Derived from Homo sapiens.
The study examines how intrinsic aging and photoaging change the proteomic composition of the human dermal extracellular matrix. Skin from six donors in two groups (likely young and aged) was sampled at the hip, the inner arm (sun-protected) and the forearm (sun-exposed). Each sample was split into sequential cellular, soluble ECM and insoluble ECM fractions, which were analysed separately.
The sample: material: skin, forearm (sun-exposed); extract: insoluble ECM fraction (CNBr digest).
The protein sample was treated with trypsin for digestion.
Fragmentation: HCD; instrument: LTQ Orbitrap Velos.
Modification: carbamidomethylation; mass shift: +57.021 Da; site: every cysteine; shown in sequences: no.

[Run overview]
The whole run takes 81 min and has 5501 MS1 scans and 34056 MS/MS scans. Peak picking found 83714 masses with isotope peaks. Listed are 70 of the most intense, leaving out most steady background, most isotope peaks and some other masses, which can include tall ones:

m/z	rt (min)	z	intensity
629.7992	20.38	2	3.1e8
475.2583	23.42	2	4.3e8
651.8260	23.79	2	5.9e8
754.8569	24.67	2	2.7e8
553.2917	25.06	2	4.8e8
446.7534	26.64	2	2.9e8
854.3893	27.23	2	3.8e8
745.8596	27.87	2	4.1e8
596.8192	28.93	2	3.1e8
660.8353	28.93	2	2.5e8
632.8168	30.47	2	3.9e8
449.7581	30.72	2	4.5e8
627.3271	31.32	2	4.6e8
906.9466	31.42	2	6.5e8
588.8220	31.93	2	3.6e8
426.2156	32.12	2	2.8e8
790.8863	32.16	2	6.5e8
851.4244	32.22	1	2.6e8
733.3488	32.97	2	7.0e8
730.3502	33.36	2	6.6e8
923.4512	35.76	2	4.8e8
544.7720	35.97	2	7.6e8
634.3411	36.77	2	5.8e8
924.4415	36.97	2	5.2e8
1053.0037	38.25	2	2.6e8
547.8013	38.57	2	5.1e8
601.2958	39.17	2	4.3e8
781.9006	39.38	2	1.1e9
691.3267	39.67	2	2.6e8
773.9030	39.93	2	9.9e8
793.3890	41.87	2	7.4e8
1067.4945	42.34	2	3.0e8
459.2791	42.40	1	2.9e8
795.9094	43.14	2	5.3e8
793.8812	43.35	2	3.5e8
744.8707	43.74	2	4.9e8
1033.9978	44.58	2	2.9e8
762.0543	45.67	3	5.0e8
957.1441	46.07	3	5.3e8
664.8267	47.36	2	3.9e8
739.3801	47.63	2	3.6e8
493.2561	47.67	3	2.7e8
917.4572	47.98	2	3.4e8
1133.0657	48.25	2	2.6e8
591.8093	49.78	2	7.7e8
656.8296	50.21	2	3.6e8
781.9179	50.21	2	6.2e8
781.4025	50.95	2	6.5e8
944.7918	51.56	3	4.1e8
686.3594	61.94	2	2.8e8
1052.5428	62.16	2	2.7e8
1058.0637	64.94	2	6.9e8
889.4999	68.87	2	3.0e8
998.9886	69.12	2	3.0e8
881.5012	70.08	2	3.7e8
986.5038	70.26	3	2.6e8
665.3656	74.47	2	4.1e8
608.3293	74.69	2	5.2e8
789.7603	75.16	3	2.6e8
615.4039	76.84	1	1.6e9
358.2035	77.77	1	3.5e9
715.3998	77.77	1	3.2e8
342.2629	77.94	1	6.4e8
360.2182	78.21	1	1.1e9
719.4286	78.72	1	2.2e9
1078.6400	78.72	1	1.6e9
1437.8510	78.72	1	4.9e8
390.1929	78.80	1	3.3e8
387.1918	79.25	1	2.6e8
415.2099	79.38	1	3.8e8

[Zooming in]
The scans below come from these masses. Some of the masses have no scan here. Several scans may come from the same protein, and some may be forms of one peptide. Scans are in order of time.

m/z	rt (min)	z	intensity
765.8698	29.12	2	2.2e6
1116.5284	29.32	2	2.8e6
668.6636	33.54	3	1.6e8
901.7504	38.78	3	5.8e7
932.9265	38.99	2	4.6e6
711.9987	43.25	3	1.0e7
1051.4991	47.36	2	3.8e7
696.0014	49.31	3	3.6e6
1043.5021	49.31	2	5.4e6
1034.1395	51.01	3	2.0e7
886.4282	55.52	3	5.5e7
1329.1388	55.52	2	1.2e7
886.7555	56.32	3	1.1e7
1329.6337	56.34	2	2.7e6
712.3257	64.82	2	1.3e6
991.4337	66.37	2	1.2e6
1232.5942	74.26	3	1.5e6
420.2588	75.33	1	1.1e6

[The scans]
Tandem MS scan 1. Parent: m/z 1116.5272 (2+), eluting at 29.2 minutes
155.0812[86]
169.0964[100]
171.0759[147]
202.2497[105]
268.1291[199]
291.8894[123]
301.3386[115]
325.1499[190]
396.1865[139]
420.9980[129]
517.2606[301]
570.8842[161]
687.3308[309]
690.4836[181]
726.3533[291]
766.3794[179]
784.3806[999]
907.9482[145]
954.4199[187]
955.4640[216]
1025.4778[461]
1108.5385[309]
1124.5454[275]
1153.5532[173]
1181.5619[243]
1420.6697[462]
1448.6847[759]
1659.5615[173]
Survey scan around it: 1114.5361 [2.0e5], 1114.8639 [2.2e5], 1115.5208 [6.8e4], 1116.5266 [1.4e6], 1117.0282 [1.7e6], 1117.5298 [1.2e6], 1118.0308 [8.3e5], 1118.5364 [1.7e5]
Fragment assignments: int(GP) 155.08; int(PA) 169.10; int(P[Oxidation]G) 171.08; int(GPP[Oxidation]) 268.13; int(GPP[Oxidation]G) 325.15; y5 517.26; y7 687.33; b8 726.35; y8-H2O 766.38; y8 784.38; b11 1025.48; y12 1108.54; b12 1124.55; b13 1181.56; b16 1448.68
Top hit: GETGPAGRP[Oxidation]GEVGPP[Oxidation]GPP[Oxidation]GP[Oxidation]AGEK
Posterior probability: 0.35
Runners-up: another sequence or form (0.65)
From: Collagen alpha-1(I) chain (COL1A1, P02452), if the peptide is right

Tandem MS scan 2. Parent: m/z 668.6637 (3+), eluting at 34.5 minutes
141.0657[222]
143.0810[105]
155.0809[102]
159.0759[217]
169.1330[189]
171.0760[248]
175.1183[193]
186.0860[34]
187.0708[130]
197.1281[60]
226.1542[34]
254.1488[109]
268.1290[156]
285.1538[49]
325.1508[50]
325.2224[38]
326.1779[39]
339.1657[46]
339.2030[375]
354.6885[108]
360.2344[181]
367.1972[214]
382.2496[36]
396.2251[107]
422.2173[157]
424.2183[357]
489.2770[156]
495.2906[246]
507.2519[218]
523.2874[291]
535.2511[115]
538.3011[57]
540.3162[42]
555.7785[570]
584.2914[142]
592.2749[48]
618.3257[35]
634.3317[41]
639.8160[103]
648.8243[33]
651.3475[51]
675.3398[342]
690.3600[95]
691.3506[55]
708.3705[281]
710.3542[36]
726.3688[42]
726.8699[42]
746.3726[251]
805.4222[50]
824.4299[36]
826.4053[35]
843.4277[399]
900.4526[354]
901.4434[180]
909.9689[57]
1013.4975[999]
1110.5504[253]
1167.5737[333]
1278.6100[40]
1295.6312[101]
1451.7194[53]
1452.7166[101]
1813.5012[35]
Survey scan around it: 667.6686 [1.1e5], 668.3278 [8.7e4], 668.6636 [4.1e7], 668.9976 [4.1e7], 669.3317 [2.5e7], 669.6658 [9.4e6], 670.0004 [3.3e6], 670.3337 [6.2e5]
Fragment assignments: int(P[Oxidation]G-CO) 143.08; int(GP) 155.08; a2 159.08; int(PV-CO) 169.13; int(P[Oxidation]G) 171.08; y1 175.12; int(QG) 186.09; b2 187.07; int(PV) 197.13; int(GPV) 254.15; int(P[Oxidation]GP) 268.13; int(GVQ) 285.15; int(GPP[Oxidation]G) 325.15; int(P[Oxidation]GPA) 339.17; y3 360.23; int(P[Oxidation]GPV) 367.20; y8++ 422.22; int(P[Oxidation]GPVG) 424.22; y4 489.28; y10++ 507.25; int(P[Oxidation]GPVGV) 523.29; b6-H2O 535.25; y11++ 555.78; y12++ 584.29; b7-H2O 592.27; y6 675.34; y15++ 726.37; y15++ 13C 726.87; y7 746.37; y17++ 824.43; y8-NH3 826.41; y8 843.43; y9 900.45; y10 1013.50; y11 1110.55; y12 1167.57; y13-NH3 1278.61; y13 1295.63; y15 1451.72
Top hit: GEP[Oxidation]GPVGVQGPP[Oxidation]GPAGEEGKR
Posterior probability: 0.70
Runners-up: another sequence or form (0.30)
From: Collagen alpha-1(I) chain (COL1A1, P02452), if the peptide is right

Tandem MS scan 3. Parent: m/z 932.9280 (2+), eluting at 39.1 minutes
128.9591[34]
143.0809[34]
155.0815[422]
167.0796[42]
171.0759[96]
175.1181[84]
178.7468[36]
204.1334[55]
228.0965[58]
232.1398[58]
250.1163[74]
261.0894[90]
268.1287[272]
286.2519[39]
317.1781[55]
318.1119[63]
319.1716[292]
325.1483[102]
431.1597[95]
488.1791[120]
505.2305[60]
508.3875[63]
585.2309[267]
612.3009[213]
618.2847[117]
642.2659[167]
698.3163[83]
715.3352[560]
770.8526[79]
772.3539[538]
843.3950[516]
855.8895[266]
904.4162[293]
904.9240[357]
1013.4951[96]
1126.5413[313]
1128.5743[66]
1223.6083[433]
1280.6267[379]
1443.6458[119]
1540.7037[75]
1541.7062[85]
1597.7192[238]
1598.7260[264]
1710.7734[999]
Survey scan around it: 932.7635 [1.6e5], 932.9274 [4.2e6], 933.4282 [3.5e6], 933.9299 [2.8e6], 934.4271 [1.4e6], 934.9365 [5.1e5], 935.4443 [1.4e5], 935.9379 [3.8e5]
Fragment assignments: int(P[Oxidation]G-CO) 143.08; b2 155.08; int(P[Oxidation]G) 171.08; y1 175.12; y2 232.14; b3-H2O 250.12; int(P[Oxidation]M[Oxidation]) 261.09; b3 268.13; int(GP[Oxidation]M[Oxidation]) 318.11; y3 319.17; b4 325.15; int(P[Oxidation]GP[Oxidation]M[Oxidation]) 431.16; int(P[Oxidation]GP[Oxidation]M[Oxidation]G) 488.18; y5 505.23; b6 585.23; y13++ 612.30; y6 618.28; y7-NH3 698.32; y7 715.34; y16++ 770.85; y8 772.35; y9 843.40; y18++ 855.89; y19++ 904.42; y19++ 13C 904.92; y11 1013.50; y12 1126.54; y13 1223.61; y14 1280.63; y16 1540.70; y16 13C 1541.71; y17 1597.72; y17 13C 1598.73; y18 1710.77
Top hit: GPP[Oxidation]GP[Oxidation]M[Oxidation]GPP[Oxidation]GLAGPP[Oxidation]GESGR
Posterior probability: 0.90
From: Collagen alpha-1(I) chain (COL1A1, P02452)

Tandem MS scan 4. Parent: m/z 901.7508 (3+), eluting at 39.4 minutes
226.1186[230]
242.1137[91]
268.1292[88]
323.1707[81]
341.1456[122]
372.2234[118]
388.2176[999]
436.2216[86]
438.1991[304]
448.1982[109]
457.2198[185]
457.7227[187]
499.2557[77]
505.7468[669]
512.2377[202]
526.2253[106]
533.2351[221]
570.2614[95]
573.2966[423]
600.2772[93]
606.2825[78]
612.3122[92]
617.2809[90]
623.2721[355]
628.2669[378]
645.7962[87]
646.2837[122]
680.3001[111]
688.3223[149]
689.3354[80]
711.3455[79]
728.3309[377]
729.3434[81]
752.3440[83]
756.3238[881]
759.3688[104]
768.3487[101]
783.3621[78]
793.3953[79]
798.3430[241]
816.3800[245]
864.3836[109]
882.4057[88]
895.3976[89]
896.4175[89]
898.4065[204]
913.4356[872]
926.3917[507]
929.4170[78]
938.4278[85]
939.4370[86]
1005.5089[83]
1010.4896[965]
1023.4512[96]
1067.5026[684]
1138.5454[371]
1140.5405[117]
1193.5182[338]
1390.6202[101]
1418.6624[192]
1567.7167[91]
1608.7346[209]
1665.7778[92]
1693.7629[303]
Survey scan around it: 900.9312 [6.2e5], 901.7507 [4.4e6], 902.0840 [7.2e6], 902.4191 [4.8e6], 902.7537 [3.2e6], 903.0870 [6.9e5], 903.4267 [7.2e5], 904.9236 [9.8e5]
Fragment assignments: int(GPA) 226.12; b3 242.11; int(P[Oxidation]GP) 268.13; int(AGPP) 323.17; int(PGAD) 341.15; y4 388.22; int(P[Oxidation]GPP[Oxidation]G) 438.20; y10++ 457.22; y10++ 13C 457.72; y5-NH3 499.26; y11++ 505.75; int(PGADGQ) 526.23; b6 570.26; y6 573.30; int(P[Oxidation]GDRGE) 628.27; b14++ 645.80; y7 688.32; a8 728.33; b8 756.32; y8 759.37; b17++ 783.36; y9 816.38; y10-NH3 896.42; y10 913.44; b10 926.39; y11 1010.49; b11 1023.45; y12 1067.50; y13 1138.55; b13 1193.52; b19 1693.76
Top hit: GAP[Oxidation]GDRGEP[Oxidation]GPP[Oxidation]GPAGFAGPPGADGQP[Oxidation]GAK
Posterior probability: 0.65
Runners-up: another sequence or form (0.35)
From: Collagen alpha-1(I) chain (COL1A1, P02452), if the peptide is right

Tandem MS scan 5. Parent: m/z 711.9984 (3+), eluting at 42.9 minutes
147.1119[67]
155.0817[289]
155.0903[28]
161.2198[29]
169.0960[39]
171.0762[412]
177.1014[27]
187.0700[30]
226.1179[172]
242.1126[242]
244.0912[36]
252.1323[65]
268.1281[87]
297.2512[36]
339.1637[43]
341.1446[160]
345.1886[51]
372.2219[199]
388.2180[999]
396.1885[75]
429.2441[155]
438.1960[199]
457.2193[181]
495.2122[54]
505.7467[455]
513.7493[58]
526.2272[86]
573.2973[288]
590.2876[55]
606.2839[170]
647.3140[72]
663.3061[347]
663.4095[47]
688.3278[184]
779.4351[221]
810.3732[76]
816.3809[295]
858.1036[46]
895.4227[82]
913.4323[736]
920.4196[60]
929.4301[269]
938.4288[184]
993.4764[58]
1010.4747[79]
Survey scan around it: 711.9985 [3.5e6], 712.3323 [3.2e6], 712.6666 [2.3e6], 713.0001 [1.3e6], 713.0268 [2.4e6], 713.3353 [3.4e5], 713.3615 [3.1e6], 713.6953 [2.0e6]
Fragment assignments: y1 147.11; int(PG) 155.08; int(P[Oxidation]G) 171.08; b2 187.07; int(AGP) 226.12; int(QP[Oxidation]) 242.11; int(GAD) 244.09; int(PGP) 252.13; int(GPP[Oxidation]) 268.13; b4 341.14; y4 388.22; b5 438.20; y10++ 457.22; y11++ 505.75; y6 573.30; y15-NH3++ 663.31; y7 688.33; y9 816.38; y10-H2O 895.42; y10 913.43; y11 1010.47
Top hit: GEPGPP[Oxidation]GP[Oxidation]AGFAGPPGADGQP[Oxidation]GAK
Posterior probability: 0.20
Runners-up: GEP[Oxidation]GPP[Oxidation]GPAGFAGPPGADGQP[Oxidation]GAK (0.05); GEPGP[Oxidation]P[Oxidation]GPAGFAGPPGADGQP[Oxidation]GAK (0.05); another sequence or form (0.70)
Positional isomers that this scan does not fully resolve.
From: Collagen alpha-1(I) chain (COL1A1, P02452), if the peptide is right

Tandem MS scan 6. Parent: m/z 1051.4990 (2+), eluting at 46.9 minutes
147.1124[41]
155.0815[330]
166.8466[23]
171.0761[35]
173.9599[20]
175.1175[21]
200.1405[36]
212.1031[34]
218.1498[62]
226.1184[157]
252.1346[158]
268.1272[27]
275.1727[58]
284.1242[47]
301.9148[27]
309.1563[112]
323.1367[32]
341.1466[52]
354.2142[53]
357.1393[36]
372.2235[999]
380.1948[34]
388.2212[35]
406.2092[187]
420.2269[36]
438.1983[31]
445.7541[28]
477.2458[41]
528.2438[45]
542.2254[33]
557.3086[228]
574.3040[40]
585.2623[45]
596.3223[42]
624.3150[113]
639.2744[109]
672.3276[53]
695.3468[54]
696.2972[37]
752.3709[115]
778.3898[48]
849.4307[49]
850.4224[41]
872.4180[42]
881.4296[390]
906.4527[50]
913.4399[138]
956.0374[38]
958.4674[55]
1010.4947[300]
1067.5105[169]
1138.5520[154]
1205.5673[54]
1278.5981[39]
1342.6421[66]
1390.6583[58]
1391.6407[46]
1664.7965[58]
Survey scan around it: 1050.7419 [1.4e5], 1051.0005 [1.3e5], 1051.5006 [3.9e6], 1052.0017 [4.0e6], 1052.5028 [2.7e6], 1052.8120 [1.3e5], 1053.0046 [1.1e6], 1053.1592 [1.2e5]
Fragment assignments: y1 147.11; int(PG) 155.08; int(P[Oxidation]G) 171.08; y2-H2O 200.14; y2 218.15; int(QP) 226.12; int(PGP) 252.13; int(GPP[Oxidation]) 268.13; y3 275.17; b3 284.12; int(GPPG) 309.16; b4-H2O 323.14; b4 341.15; y4-H2O 354.21; int(P[Oxidation]GAD) 357.14; y4 372.22; int(PGPAG) 380.19; int(PGPPG) 406.21; int(PPGPA) 420.23; b5 438.20; int(PPGPAG) 477.25; y6 557.31; y7 672.33; y20-H2O++ 872.42; y20++ 881.43; y10 913.44; y22++ 958.47; y11 1010.49; y12 1067.51; y13 1138.55; y15 1342.64; y19 1664.80
Top hit: GEPGPPGPAGFAGPP[Oxidation]GADGQPGAK
Posterior probability: 0.70
Runners-up: another sequence or form (0.30)
From: Collagen alpha-1(I) chain (COL1A1, P02452), if the peptide is right

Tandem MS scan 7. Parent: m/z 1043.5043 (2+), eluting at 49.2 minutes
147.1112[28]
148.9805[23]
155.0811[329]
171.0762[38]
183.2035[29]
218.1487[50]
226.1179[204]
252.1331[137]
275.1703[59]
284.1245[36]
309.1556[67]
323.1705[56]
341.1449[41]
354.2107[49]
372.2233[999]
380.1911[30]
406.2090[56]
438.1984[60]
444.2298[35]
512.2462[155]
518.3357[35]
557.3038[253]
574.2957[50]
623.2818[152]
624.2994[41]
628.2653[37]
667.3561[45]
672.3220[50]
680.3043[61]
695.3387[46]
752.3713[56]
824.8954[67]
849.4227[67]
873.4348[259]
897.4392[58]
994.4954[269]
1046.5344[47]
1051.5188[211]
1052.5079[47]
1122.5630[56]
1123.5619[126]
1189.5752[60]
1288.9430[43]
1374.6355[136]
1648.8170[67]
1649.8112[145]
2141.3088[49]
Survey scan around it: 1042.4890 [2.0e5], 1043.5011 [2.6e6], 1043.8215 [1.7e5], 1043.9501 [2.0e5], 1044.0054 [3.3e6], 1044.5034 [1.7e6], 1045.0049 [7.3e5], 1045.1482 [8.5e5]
Fragment assignments: y1 147.11; int(PG) 155.08; y2 218.15; int(QP) 226.12; int(PGP) 252.13; y3 275.17; b3 284.12; int(GPPG) 309.16; int(PGPA) 323.17; b4 341.14; y4-H2O 354.21; y4 372.22; int(PGPAG) 380.19; int(PGPPG) 406.21; b5 438.20; y6 557.30; y7 672.32; y19++ 824.90; y20++ 873.43; y10 897.44; y11 994.50; y12 1051.52; y13 1122.56; b14 1189.58; y19 1648.82
Top hit: GEPGPPGPAGFAGPPGADGQPGAK
Posterior probability: 0.99
From: Collagen alpha-1(I) chain (COL1A1, P02452)

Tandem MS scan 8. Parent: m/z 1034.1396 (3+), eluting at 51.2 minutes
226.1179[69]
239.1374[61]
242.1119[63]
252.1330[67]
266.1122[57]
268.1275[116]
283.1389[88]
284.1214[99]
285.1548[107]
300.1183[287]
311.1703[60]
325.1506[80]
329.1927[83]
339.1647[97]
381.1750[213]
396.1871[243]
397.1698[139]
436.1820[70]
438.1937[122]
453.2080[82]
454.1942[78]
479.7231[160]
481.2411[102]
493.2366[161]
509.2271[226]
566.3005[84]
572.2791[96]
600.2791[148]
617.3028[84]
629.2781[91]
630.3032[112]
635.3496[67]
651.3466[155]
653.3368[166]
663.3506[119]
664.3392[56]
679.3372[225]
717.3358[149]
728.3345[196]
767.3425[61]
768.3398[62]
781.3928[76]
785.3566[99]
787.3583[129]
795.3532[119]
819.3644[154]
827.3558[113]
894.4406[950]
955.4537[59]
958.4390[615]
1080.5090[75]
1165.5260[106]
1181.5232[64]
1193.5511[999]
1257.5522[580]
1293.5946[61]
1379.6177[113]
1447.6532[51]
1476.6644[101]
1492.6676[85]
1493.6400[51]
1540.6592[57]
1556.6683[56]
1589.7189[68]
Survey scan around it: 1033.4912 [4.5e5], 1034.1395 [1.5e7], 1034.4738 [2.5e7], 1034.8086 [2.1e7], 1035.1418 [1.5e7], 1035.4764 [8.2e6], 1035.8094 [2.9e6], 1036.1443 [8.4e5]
Fragment assignments: int(PGA) 226.12; int(GAP[Oxidation]) 242.11; int(GPP) 252.13; int(GP[Oxidation]P) 268.13; int(GPQ) 283.14; int(P[Oxidation]GP[Oxidation]) 284.12; int(GEP[Oxidation]) 300.12; int(GP[Oxidation]PG) 325.15; y3 329.19; int(P[Oxidation]PGA) 339.16; int(P[Oxidation]GP[Oxidation]P) 381.18; int(P[Oxidation]GPQ) 396.19; int(PGEP[Oxidation]) 397.17; int(P[Oxidation]GPQG) 453.21; int(PGEP[Oxidation]G) 454.19; y10++ 479.72; int(PGAP[Oxidation]GP) 493.24; y6-CH4SO 566.30; int(P[Oxidation]GPQGF) 600.28; y13++ 629.28; y6 630.30; a8 651.35; y7-CH4SO 653.34; b8 679.34; y7 717.34; y9-CH4SO 781.39; y17++ 819.36; y10-CH4SO 894.44; y10 958.44; y12-CH4SO 1080.51; y13-CH4SO 1193.55; y13 1257.55; y15-CH4SO 1379.62; y16-CH4SO 1476.66; y16 1540.66
Top hit: GLP[Oxidation]GP[Oxidation]PGAP[Oxidation]GPQGFQGPPGEP[Oxidation]GEP[Oxidation]GASGPM[Oxidation]GPR
Posterior probability: 0.20
Runners-up: GLP[Oxidation]GPP[Oxidation]GAPGPQGFQGP[Oxidation]PGEP[Oxidation]GEP[Oxidation]GASGPM[Oxidation]GPR (0.05); GLP[Oxidation]GP[Oxidation]PGAPGPQGFQGPP[Oxidation]GEP[Oxidation]GEP[Oxidation]GASGPM[Oxidation]GPR (0.05); another sequence or form (0.70)
Positional isomers that this scan does not fully resolve.
From: Collagen alpha-1(I) chain (COL1A1, P02452), if the peptide is right

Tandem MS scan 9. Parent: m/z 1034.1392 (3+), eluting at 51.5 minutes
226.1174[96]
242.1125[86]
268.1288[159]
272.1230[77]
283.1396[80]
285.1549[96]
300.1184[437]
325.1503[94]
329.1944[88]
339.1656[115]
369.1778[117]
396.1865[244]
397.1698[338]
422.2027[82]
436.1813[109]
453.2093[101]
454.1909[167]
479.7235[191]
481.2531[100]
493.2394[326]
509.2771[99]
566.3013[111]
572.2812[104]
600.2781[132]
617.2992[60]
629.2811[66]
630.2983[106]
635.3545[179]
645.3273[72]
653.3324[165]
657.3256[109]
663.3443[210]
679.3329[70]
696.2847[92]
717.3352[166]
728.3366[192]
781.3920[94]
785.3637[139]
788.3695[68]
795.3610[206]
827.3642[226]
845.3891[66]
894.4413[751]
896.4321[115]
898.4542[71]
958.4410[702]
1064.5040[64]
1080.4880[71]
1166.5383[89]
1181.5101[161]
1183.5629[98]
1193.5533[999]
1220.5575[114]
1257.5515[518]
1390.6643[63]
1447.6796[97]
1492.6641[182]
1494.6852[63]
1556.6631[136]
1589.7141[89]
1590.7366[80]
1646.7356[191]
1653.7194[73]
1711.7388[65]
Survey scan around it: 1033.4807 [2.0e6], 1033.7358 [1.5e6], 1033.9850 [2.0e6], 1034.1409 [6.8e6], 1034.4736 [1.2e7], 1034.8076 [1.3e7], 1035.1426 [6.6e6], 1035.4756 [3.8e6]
Fragment assignments: int(PGA) 226.12; int(GAP[Oxidation]) 242.11; int(P[Oxidation]GP) 268.13; int(GPQ) 283.14; int(P[Oxidation]GE) 300.12; int(GPP[Oxidation]G) 325.15; y3 329.19; int(PGAP[Oxidation]) 339.17; int(P[Oxidation]GPQ) 396.19; int(PP[Oxidation]GE) 397.17; int(P[Oxidation]GPPG) 422.20; int(P[Oxidation]GPQG) 453.21; y10++ 479.72; int(P[Oxidation]GPPGA) 493.24; y6-CH4SO 566.30; int(P[Oxidation]GPQGF) 600.28; y13++ 629.28; y6 630.30; a8 635.35; b8-H2O 645.33; y7-CH4SO 653.33; b8 663.34; y7 717.34; y9-CH4SO 781.39; y8 788.37; y17-CH4SO++ 795.36; y17++ 827.36; y9 845.39; y10-CH4SO 894.44; y10 958.44; y13-CH4SO 1193.55; y13 1257.55; b15 1390.66; b16 1447.68; y16-CH4SO 1492.66; y16 1556.66; y17-CH4SO 1589.71; y18-CH4SO 1646.74; y17 1653.72
Top hit: GLP[Oxidation]GPPGAP[Oxidation]GPQGFQGPP[Oxidation]GEP[Oxidation]GEP[Oxidation]GASGPM[Oxidation]GPR
Posterior probability: 0.20
Runners-up: GLP[Oxidation]GPPGAP[Oxidation]GPQGFQGPP[Oxidation]GEP[Oxidation]GEP[Oxidation]GASGP[Oxidation]MGPR (0.10); GLPGPP[Oxidation]GAP[Oxidation]GPQGFQGPP[Oxidation]GEP[Oxidation]GEP[Oxidation]GASGP[Oxidation]MGPR (0.10); another sequence or form (0.60)
Positional isomers that this scan does not fully resolve.
From: Collagen alpha-1(I) chain (COL1A1, P02452), if the peptide is right

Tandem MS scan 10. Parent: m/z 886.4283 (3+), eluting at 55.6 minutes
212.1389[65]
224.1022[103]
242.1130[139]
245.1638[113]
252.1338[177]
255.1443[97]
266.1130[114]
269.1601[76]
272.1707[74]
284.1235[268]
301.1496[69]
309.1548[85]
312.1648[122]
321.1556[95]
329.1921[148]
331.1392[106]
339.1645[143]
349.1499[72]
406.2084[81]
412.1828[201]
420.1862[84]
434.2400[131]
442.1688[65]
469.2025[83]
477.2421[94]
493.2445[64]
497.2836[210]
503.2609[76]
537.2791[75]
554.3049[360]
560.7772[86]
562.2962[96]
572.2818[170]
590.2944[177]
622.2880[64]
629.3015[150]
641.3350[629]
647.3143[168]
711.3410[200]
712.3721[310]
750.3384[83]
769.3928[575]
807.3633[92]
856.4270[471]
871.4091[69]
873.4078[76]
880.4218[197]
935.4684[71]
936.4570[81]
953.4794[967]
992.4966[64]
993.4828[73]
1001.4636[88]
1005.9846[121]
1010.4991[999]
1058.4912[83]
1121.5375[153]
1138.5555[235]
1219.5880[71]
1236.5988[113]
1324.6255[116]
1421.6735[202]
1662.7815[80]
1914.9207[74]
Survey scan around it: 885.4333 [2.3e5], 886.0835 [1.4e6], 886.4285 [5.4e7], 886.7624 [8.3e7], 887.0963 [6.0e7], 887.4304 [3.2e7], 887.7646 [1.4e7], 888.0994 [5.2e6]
Fragment assignments: int(PGS-H2O) 224.10; int(PGS) 242.11; int(GPP) 252.13; y2-NH3 255.14; int(PGE-H2O) 266.11; y2 272.17; int(PGE) 284.12; int(GPPG) 309.15; y3-NH3 312.16; a4 321.16; y3 329.19; b4-H2O 331.14; int(PPGS) 339.16; b4 349.15; int(PGPPG) 406.21; int(PGEQ) 412.18; int(PGEQG) 469.20; y11++ 477.24; y5 497.28; int(PPGPPG) 503.26; y6-NH3 537.28; y6 554.30; y13-H2O++ 560.78; a6 562.30; b6-H2O 572.28; b6 590.29; b7-H2O 629.30; y7 641.34; b7 647.31; y16++ 711.34; y8 712.37; y9 769.39; y10 856.43; y20-H2O++ 871.41; y20++ 880.42; y11-H2O 935.47; y11-NH3 936.46; y11 953.48; y12-H2O 992.50; y23++ 1005.98; y12 1010.50; y13-NH3 1121.54; y13 1138.56; b14 1236.60; y15 1324.63; y16 1421.67; y19 1662.78
Top hit: GFSGLQGPPGPPGSPGEQGPSGASGPAGPR
Posterior probability: 0.99
From: Collagen alpha-1(I) chain (COL1A1, P02452)

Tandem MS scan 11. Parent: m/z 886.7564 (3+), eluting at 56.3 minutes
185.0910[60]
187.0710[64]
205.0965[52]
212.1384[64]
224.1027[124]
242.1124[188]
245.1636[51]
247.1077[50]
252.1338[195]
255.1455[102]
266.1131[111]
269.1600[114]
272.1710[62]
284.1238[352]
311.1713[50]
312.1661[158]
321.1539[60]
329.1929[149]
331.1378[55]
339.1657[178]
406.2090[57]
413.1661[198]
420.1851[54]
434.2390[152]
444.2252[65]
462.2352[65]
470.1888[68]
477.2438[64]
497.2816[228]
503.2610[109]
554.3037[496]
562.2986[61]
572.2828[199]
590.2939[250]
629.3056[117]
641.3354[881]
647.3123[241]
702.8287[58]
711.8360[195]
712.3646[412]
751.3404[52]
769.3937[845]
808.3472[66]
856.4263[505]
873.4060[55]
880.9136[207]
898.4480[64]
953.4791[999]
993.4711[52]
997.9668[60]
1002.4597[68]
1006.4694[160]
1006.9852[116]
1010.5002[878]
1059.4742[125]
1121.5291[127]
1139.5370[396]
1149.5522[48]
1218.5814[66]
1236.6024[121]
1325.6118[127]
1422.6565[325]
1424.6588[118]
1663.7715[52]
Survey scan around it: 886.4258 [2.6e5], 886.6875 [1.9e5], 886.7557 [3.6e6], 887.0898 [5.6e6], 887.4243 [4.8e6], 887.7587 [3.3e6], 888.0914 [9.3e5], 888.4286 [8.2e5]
Against scan 10, this peptide measures about 0.98 Da heavier. The peaks in common include scan 10's y6, y7, y8, y9, y10, y11, y11++ and y12. Moved by the same mass, divided by the ion's charge: that scan's y13 to 1139.54, y15 to 1325.61, y16 to 1422.66, y16++ to 711.84, y19 to 1663.77.
Fragment assignments: int(SP) 185.09; int(GE) 187.07; b2 205.10; int(PGS-H2O) 224.10; int(PGS) 242.11; int(GPP) 252.13; y2-NH3 255.15; int(PGE-H2O) 266.11; y2 272.17; int(PGE) 284.12; y3-NH3 312.17; y3 329.19; b4-H2O 331.14; int(PPGS) 339.17; int(PGPPG) 406.21; int(PGEQ[Deamidated]) 413.17; a5 434.24; b5-H2O 444.23; b5 462.24; int(PGEQ[Deamidated]G) 470.19; y11++ 477.24; y5 497.28; int(PPGPPG) 503.26; y6 554.30; a6 562.30; b6-H2O 572.28; b6 590.29; b7-H2O 629.31; y7 641.34; b7 647.31; y16-H2O++ 702.83; y16++ 711.84; y8 712.36; y9 769.39; y10 856.43; y20++ 880.91; b10 898.45; y11 953.48; y12-NH3 993.47; y23-NH3++ 997.97; y23++ 1006.47; y12 1010.50; y13-H2O 1121.53; y13 1139.54; b14-H2O 1218.58; b14 1236.60; y15 1325.61; y16 1422.66; y19 1663.77
Top hit: GFSGLQGPPGPPGSPGEQ[Deamidated]GPSGASGPAGPR
Posterior probability: 0.98
From: Collagen alpha-1(I) chain (COL1A1, P02452)

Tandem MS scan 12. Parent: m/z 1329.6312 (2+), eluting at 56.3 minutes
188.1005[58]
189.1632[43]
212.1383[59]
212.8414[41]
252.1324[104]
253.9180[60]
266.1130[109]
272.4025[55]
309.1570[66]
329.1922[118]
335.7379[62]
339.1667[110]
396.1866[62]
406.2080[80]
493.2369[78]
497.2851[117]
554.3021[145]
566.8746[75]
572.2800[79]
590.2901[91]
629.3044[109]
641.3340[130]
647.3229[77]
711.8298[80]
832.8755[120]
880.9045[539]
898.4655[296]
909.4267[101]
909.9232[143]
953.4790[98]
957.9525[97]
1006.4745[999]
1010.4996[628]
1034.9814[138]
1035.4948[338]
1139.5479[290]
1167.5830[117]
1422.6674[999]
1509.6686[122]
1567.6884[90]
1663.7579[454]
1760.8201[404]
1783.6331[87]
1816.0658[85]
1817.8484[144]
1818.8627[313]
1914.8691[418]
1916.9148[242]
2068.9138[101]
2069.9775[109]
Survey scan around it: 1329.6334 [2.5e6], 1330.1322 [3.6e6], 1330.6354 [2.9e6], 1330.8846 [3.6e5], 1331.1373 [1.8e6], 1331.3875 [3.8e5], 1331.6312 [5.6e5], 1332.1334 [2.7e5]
The same neutral mass as scan 11, in a different charge state and at about the same time. The peaks in common include scan 11's y11, y12, y13, y16, y16++, y19, y20++ and y23++.
Fragment assignments: int(GPP) 252.13; int(GPPG) 309.16; y3 329.19; int(PPGS) 339.17; int(PGSPG) 396.19; int(PGPPG) 406.21; int(PGPPGS) 493.24; y5 497.29; y6 554.30; b6-H2O 572.28; b6 590.29; b7-H2O 629.30; y7 641.33; b7 647.32; y16++ 711.83; y20++ 880.90; y21++ 909.43; y21++ 13C 909.92; y11 953.48; y22++ 957.95; y23++ 1006.47; y12 1010.50; y24++ 1034.98; y13 1139.55; y16 1422.67; y17 1509.67; y19 1663.76; y20 1760.82; y21 1817.85; y21 13C 1818.86; y22 1914.87
Top hit: GFSGLQGPPGPPGSPGEQ[Deamidated]GPSGASGPAGPR
Posterior probability: 0.99
From: Collagen alpha-1(I) chain (COL1A1, P02452)

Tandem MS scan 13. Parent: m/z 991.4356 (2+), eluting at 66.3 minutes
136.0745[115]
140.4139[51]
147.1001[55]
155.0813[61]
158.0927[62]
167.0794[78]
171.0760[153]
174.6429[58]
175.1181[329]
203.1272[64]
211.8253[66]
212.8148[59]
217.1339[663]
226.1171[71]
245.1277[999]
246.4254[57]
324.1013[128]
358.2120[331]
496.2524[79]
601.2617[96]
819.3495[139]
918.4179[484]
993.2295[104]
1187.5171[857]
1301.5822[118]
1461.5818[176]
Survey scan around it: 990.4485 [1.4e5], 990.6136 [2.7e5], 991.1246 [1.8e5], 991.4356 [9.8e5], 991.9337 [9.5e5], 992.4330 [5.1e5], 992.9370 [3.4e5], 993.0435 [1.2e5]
Fragment assignments: Imm-Y 136.07; int(PG) 155.08; y1-NH3 158.09; y1 175.12; a2 217.13; b2 245.13; int(YC) 324.10; b3 358.21; y4 496.25; y6 819.35; y7 918.42; y10 1187.52; y11 1301.58; y12 1461.58
Top hit: PFLYCNPGDVCYYASR
Posterior probability: 0.99
From: Collagen alpha-2(IV) chain (COL4A2, P08572)

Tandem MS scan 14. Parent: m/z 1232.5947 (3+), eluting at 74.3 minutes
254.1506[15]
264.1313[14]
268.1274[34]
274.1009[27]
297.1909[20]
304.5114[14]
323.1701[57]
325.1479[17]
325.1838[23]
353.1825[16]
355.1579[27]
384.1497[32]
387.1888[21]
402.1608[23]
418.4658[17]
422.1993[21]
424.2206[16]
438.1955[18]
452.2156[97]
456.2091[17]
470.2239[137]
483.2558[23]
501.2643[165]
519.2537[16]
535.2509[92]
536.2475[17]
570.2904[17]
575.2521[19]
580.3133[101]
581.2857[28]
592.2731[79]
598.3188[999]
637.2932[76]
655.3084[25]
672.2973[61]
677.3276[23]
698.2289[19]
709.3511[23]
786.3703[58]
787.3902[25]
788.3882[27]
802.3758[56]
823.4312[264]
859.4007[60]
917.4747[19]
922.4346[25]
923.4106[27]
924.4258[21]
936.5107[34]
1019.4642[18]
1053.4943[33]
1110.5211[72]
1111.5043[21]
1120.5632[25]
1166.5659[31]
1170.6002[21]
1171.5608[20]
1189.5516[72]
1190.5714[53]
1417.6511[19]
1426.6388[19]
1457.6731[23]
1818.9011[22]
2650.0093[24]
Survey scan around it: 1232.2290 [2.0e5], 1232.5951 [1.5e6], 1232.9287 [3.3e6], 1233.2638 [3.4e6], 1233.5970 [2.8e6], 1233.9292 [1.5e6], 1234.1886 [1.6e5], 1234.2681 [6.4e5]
Fragment assignments: int(GPV) 254.15; int(GP[Oxidation]P) 268.13; b3 274.10; int(PQP) 323.17; int(GP[Oxidation]PG) 325.15; int(AGPV) 325.18; int(PPSA) 353.18; int(PQE) 355.16; b5-H2O 384.15; y3-NH3 387.19; b5 402.16; int(PGPP[Oxidation]G) 422.20; int(P[Oxidation]GPP[Oxidation]G) 438.20; int(PPQE) 452.22; y4-H2O 483.26; y4 501.26; int(PGPP[Oxidation]GP) 519.25; int(P[Oxidation]PGPP[Oxidation]G) 535.25; y5-H2O 580.31; y5-NH3 581.29; y5 598.32; b8-H2O 637.29; b8 655.31; int(PQPPQE) 677.33; y6-NH3 709.35; y7 823.43; b11 922.43; y8 936.51; b12 1019.46; y21++ 1120.56; y10 1170.60; b14-H2O 1171.56; b14 1189.55
Top hit: TGDAGPVGP[Oxidation]PGPP[Oxidation]GPP[Oxidation]GPPGPPSAGFDFSFLPQPPQEK
Posterior probability: 0.15
Runners-up: TGDAGPVGPP[Oxidation]GPP[Oxidation]GP[Oxidation]PGPPGPPSAGFDFSFLPQPPQEK (0.15); TGDAGPVGP[Oxidation]PGPP[Oxidation]GPPGPP[Oxidation]GPPSAGFDFSFLPQPPQEK (0.05); another sequence or form (0.65)
Positional isomers that this scan does not fully resolve.
From: Collagen alpha-1(I) chain (COL1A1, P02452), if the peptide is right

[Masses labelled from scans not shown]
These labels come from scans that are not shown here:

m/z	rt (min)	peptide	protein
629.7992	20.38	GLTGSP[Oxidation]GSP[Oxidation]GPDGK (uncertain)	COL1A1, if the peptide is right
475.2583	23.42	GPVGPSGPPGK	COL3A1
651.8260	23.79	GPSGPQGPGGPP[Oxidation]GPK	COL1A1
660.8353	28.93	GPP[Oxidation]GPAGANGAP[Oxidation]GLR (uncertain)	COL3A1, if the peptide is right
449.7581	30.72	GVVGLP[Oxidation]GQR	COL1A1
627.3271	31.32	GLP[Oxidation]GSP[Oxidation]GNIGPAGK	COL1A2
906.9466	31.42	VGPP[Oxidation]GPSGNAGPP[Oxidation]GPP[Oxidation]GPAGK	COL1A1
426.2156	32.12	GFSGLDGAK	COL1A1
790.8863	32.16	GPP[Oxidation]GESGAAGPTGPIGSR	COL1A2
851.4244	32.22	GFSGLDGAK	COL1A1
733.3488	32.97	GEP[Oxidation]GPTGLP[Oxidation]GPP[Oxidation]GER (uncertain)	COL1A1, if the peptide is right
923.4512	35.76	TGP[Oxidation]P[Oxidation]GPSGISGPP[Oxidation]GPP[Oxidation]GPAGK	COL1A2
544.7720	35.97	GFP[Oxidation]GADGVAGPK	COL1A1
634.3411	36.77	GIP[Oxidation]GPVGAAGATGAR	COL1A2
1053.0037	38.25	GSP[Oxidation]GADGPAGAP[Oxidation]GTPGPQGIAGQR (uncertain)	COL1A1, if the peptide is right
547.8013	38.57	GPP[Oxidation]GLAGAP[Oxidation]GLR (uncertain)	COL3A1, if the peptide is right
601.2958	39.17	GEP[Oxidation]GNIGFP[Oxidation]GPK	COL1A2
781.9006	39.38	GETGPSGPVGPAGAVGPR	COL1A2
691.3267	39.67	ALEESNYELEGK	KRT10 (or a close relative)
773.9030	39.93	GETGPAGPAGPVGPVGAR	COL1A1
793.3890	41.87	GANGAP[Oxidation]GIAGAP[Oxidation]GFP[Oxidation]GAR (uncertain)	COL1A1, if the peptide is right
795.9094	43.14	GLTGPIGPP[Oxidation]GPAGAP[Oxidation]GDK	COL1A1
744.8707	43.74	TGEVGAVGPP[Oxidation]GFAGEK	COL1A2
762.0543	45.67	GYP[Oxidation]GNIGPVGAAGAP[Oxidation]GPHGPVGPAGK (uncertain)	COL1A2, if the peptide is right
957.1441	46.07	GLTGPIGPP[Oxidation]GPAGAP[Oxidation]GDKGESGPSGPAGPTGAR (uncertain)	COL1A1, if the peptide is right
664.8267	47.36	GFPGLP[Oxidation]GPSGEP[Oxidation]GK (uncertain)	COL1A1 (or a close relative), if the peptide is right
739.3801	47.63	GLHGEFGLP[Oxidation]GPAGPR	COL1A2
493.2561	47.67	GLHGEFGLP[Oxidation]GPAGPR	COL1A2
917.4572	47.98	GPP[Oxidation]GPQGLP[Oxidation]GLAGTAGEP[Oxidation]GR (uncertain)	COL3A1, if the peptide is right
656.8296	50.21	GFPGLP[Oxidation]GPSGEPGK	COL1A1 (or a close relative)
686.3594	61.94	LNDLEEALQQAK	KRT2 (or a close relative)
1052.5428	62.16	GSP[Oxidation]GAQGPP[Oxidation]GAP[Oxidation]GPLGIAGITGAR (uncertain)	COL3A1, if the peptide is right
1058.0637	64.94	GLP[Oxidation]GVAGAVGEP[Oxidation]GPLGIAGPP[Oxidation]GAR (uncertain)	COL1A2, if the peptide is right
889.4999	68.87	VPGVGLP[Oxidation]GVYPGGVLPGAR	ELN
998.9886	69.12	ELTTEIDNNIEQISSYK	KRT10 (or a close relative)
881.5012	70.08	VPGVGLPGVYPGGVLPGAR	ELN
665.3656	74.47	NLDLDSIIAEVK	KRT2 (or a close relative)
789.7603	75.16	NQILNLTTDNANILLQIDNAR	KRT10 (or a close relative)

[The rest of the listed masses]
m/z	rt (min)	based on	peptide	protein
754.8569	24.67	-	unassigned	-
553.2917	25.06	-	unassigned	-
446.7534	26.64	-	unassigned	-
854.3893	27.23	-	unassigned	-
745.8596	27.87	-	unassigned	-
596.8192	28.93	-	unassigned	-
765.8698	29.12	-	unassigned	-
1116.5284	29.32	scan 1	GETGPAGRP[Oxidation]GEVGPP[Oxidation]GPP[Oxidation]GP[Oxidation]AGEK (only a guess)	COL1A1, if the peptide is right
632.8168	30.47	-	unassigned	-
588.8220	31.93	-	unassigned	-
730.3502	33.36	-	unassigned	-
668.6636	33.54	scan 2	GEP[Oxidation]GPVGVQGPP[Oxidation]GPAGEEGKR (uncertain)	COL1A1, if the peptide is right
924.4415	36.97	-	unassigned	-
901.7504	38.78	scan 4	GAP[Oxidation]GDRGEP[Oxidation]GPP[Oxidation]GPAGFAGPPGADGQP[Oxidation]GAK (uncertain)	COL1A1, if the peptide is right
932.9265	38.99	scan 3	GPP[Oxidation]GP[Oxidation]M[Oxidation]GPP[Oxidation]GLAGPP[Oxidation]GESGR	COL1A1
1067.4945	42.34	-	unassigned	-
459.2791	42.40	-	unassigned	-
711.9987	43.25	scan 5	GEPGPP[Oxidation]GP[Oxidation]AGFAGPPGADGQP[Oxidation]GAK (only a guess)	COL1A1, if the peptide is right
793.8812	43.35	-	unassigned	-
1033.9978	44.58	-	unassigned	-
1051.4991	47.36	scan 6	GEPGPPGPAGFAGPP[Oxidation]GADGQPGAK (uncertain)	COL1A1, if the peptide is right
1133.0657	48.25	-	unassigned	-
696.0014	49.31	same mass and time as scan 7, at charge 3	GEPGPPGPAGFAGPPGADGQPGAK	COL1A1
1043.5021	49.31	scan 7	GEPGPPGPAGFAGPPGADGQPGAK	COL1A1
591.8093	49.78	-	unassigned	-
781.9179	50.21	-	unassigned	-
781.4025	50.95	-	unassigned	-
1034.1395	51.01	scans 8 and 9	GLP[Oxidation]GP[Oxidation]PGAP[Oxidation]GPQGFQGPPGEP[Oxidation]GEP[Oxidation]GASGPM[Oxidation]GPR (only a guess)	COL1A1, if the peptide is right
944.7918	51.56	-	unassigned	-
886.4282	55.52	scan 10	GFSGLQGPPGPPGSPGEQGPSGASGPAGPR	COL1A1
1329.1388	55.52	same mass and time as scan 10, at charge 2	GFSGLQGPPGPPGSPGEQGPSGASGPAGPR	COL1A1
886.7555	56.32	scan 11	GFSGLQGPPGPPGSPGEQ[Deamidated]GPSGASGPAGPR	COL1A1
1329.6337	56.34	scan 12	GFSGLQGPPGPPGSPGEQ[Deamidated]GPSGASGPAGPR	COL1A1
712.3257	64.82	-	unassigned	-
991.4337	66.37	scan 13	PFLYCNPGDVCYYASR	COL4A2
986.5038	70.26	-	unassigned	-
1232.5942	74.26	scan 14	TGDAGPVGP[Oxidation]PGPP[Oxidation]GPP[Oxidation]GPPGPPSAGFDFSFLPQPPQEK (only a guess)	COL1A1, if the peptide is right
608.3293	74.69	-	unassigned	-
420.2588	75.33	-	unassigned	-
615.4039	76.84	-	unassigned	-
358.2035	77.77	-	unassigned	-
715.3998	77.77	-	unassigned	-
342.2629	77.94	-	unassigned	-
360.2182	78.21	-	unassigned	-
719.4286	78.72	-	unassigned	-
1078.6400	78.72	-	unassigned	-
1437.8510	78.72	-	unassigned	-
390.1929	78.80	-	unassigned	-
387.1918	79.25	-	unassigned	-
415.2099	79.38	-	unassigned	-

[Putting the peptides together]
- Scans 3, 7, 10, 11 and 12: 3 peptides of Collagen alpha-1(I) chain (COL1A1, P02452). These scans cover residues 803-826, 995-1014 and 1112-1141 of its 1464 residues. Scans 1, 2, 4, 5, 6, 8, 9 and 14 may belong here too.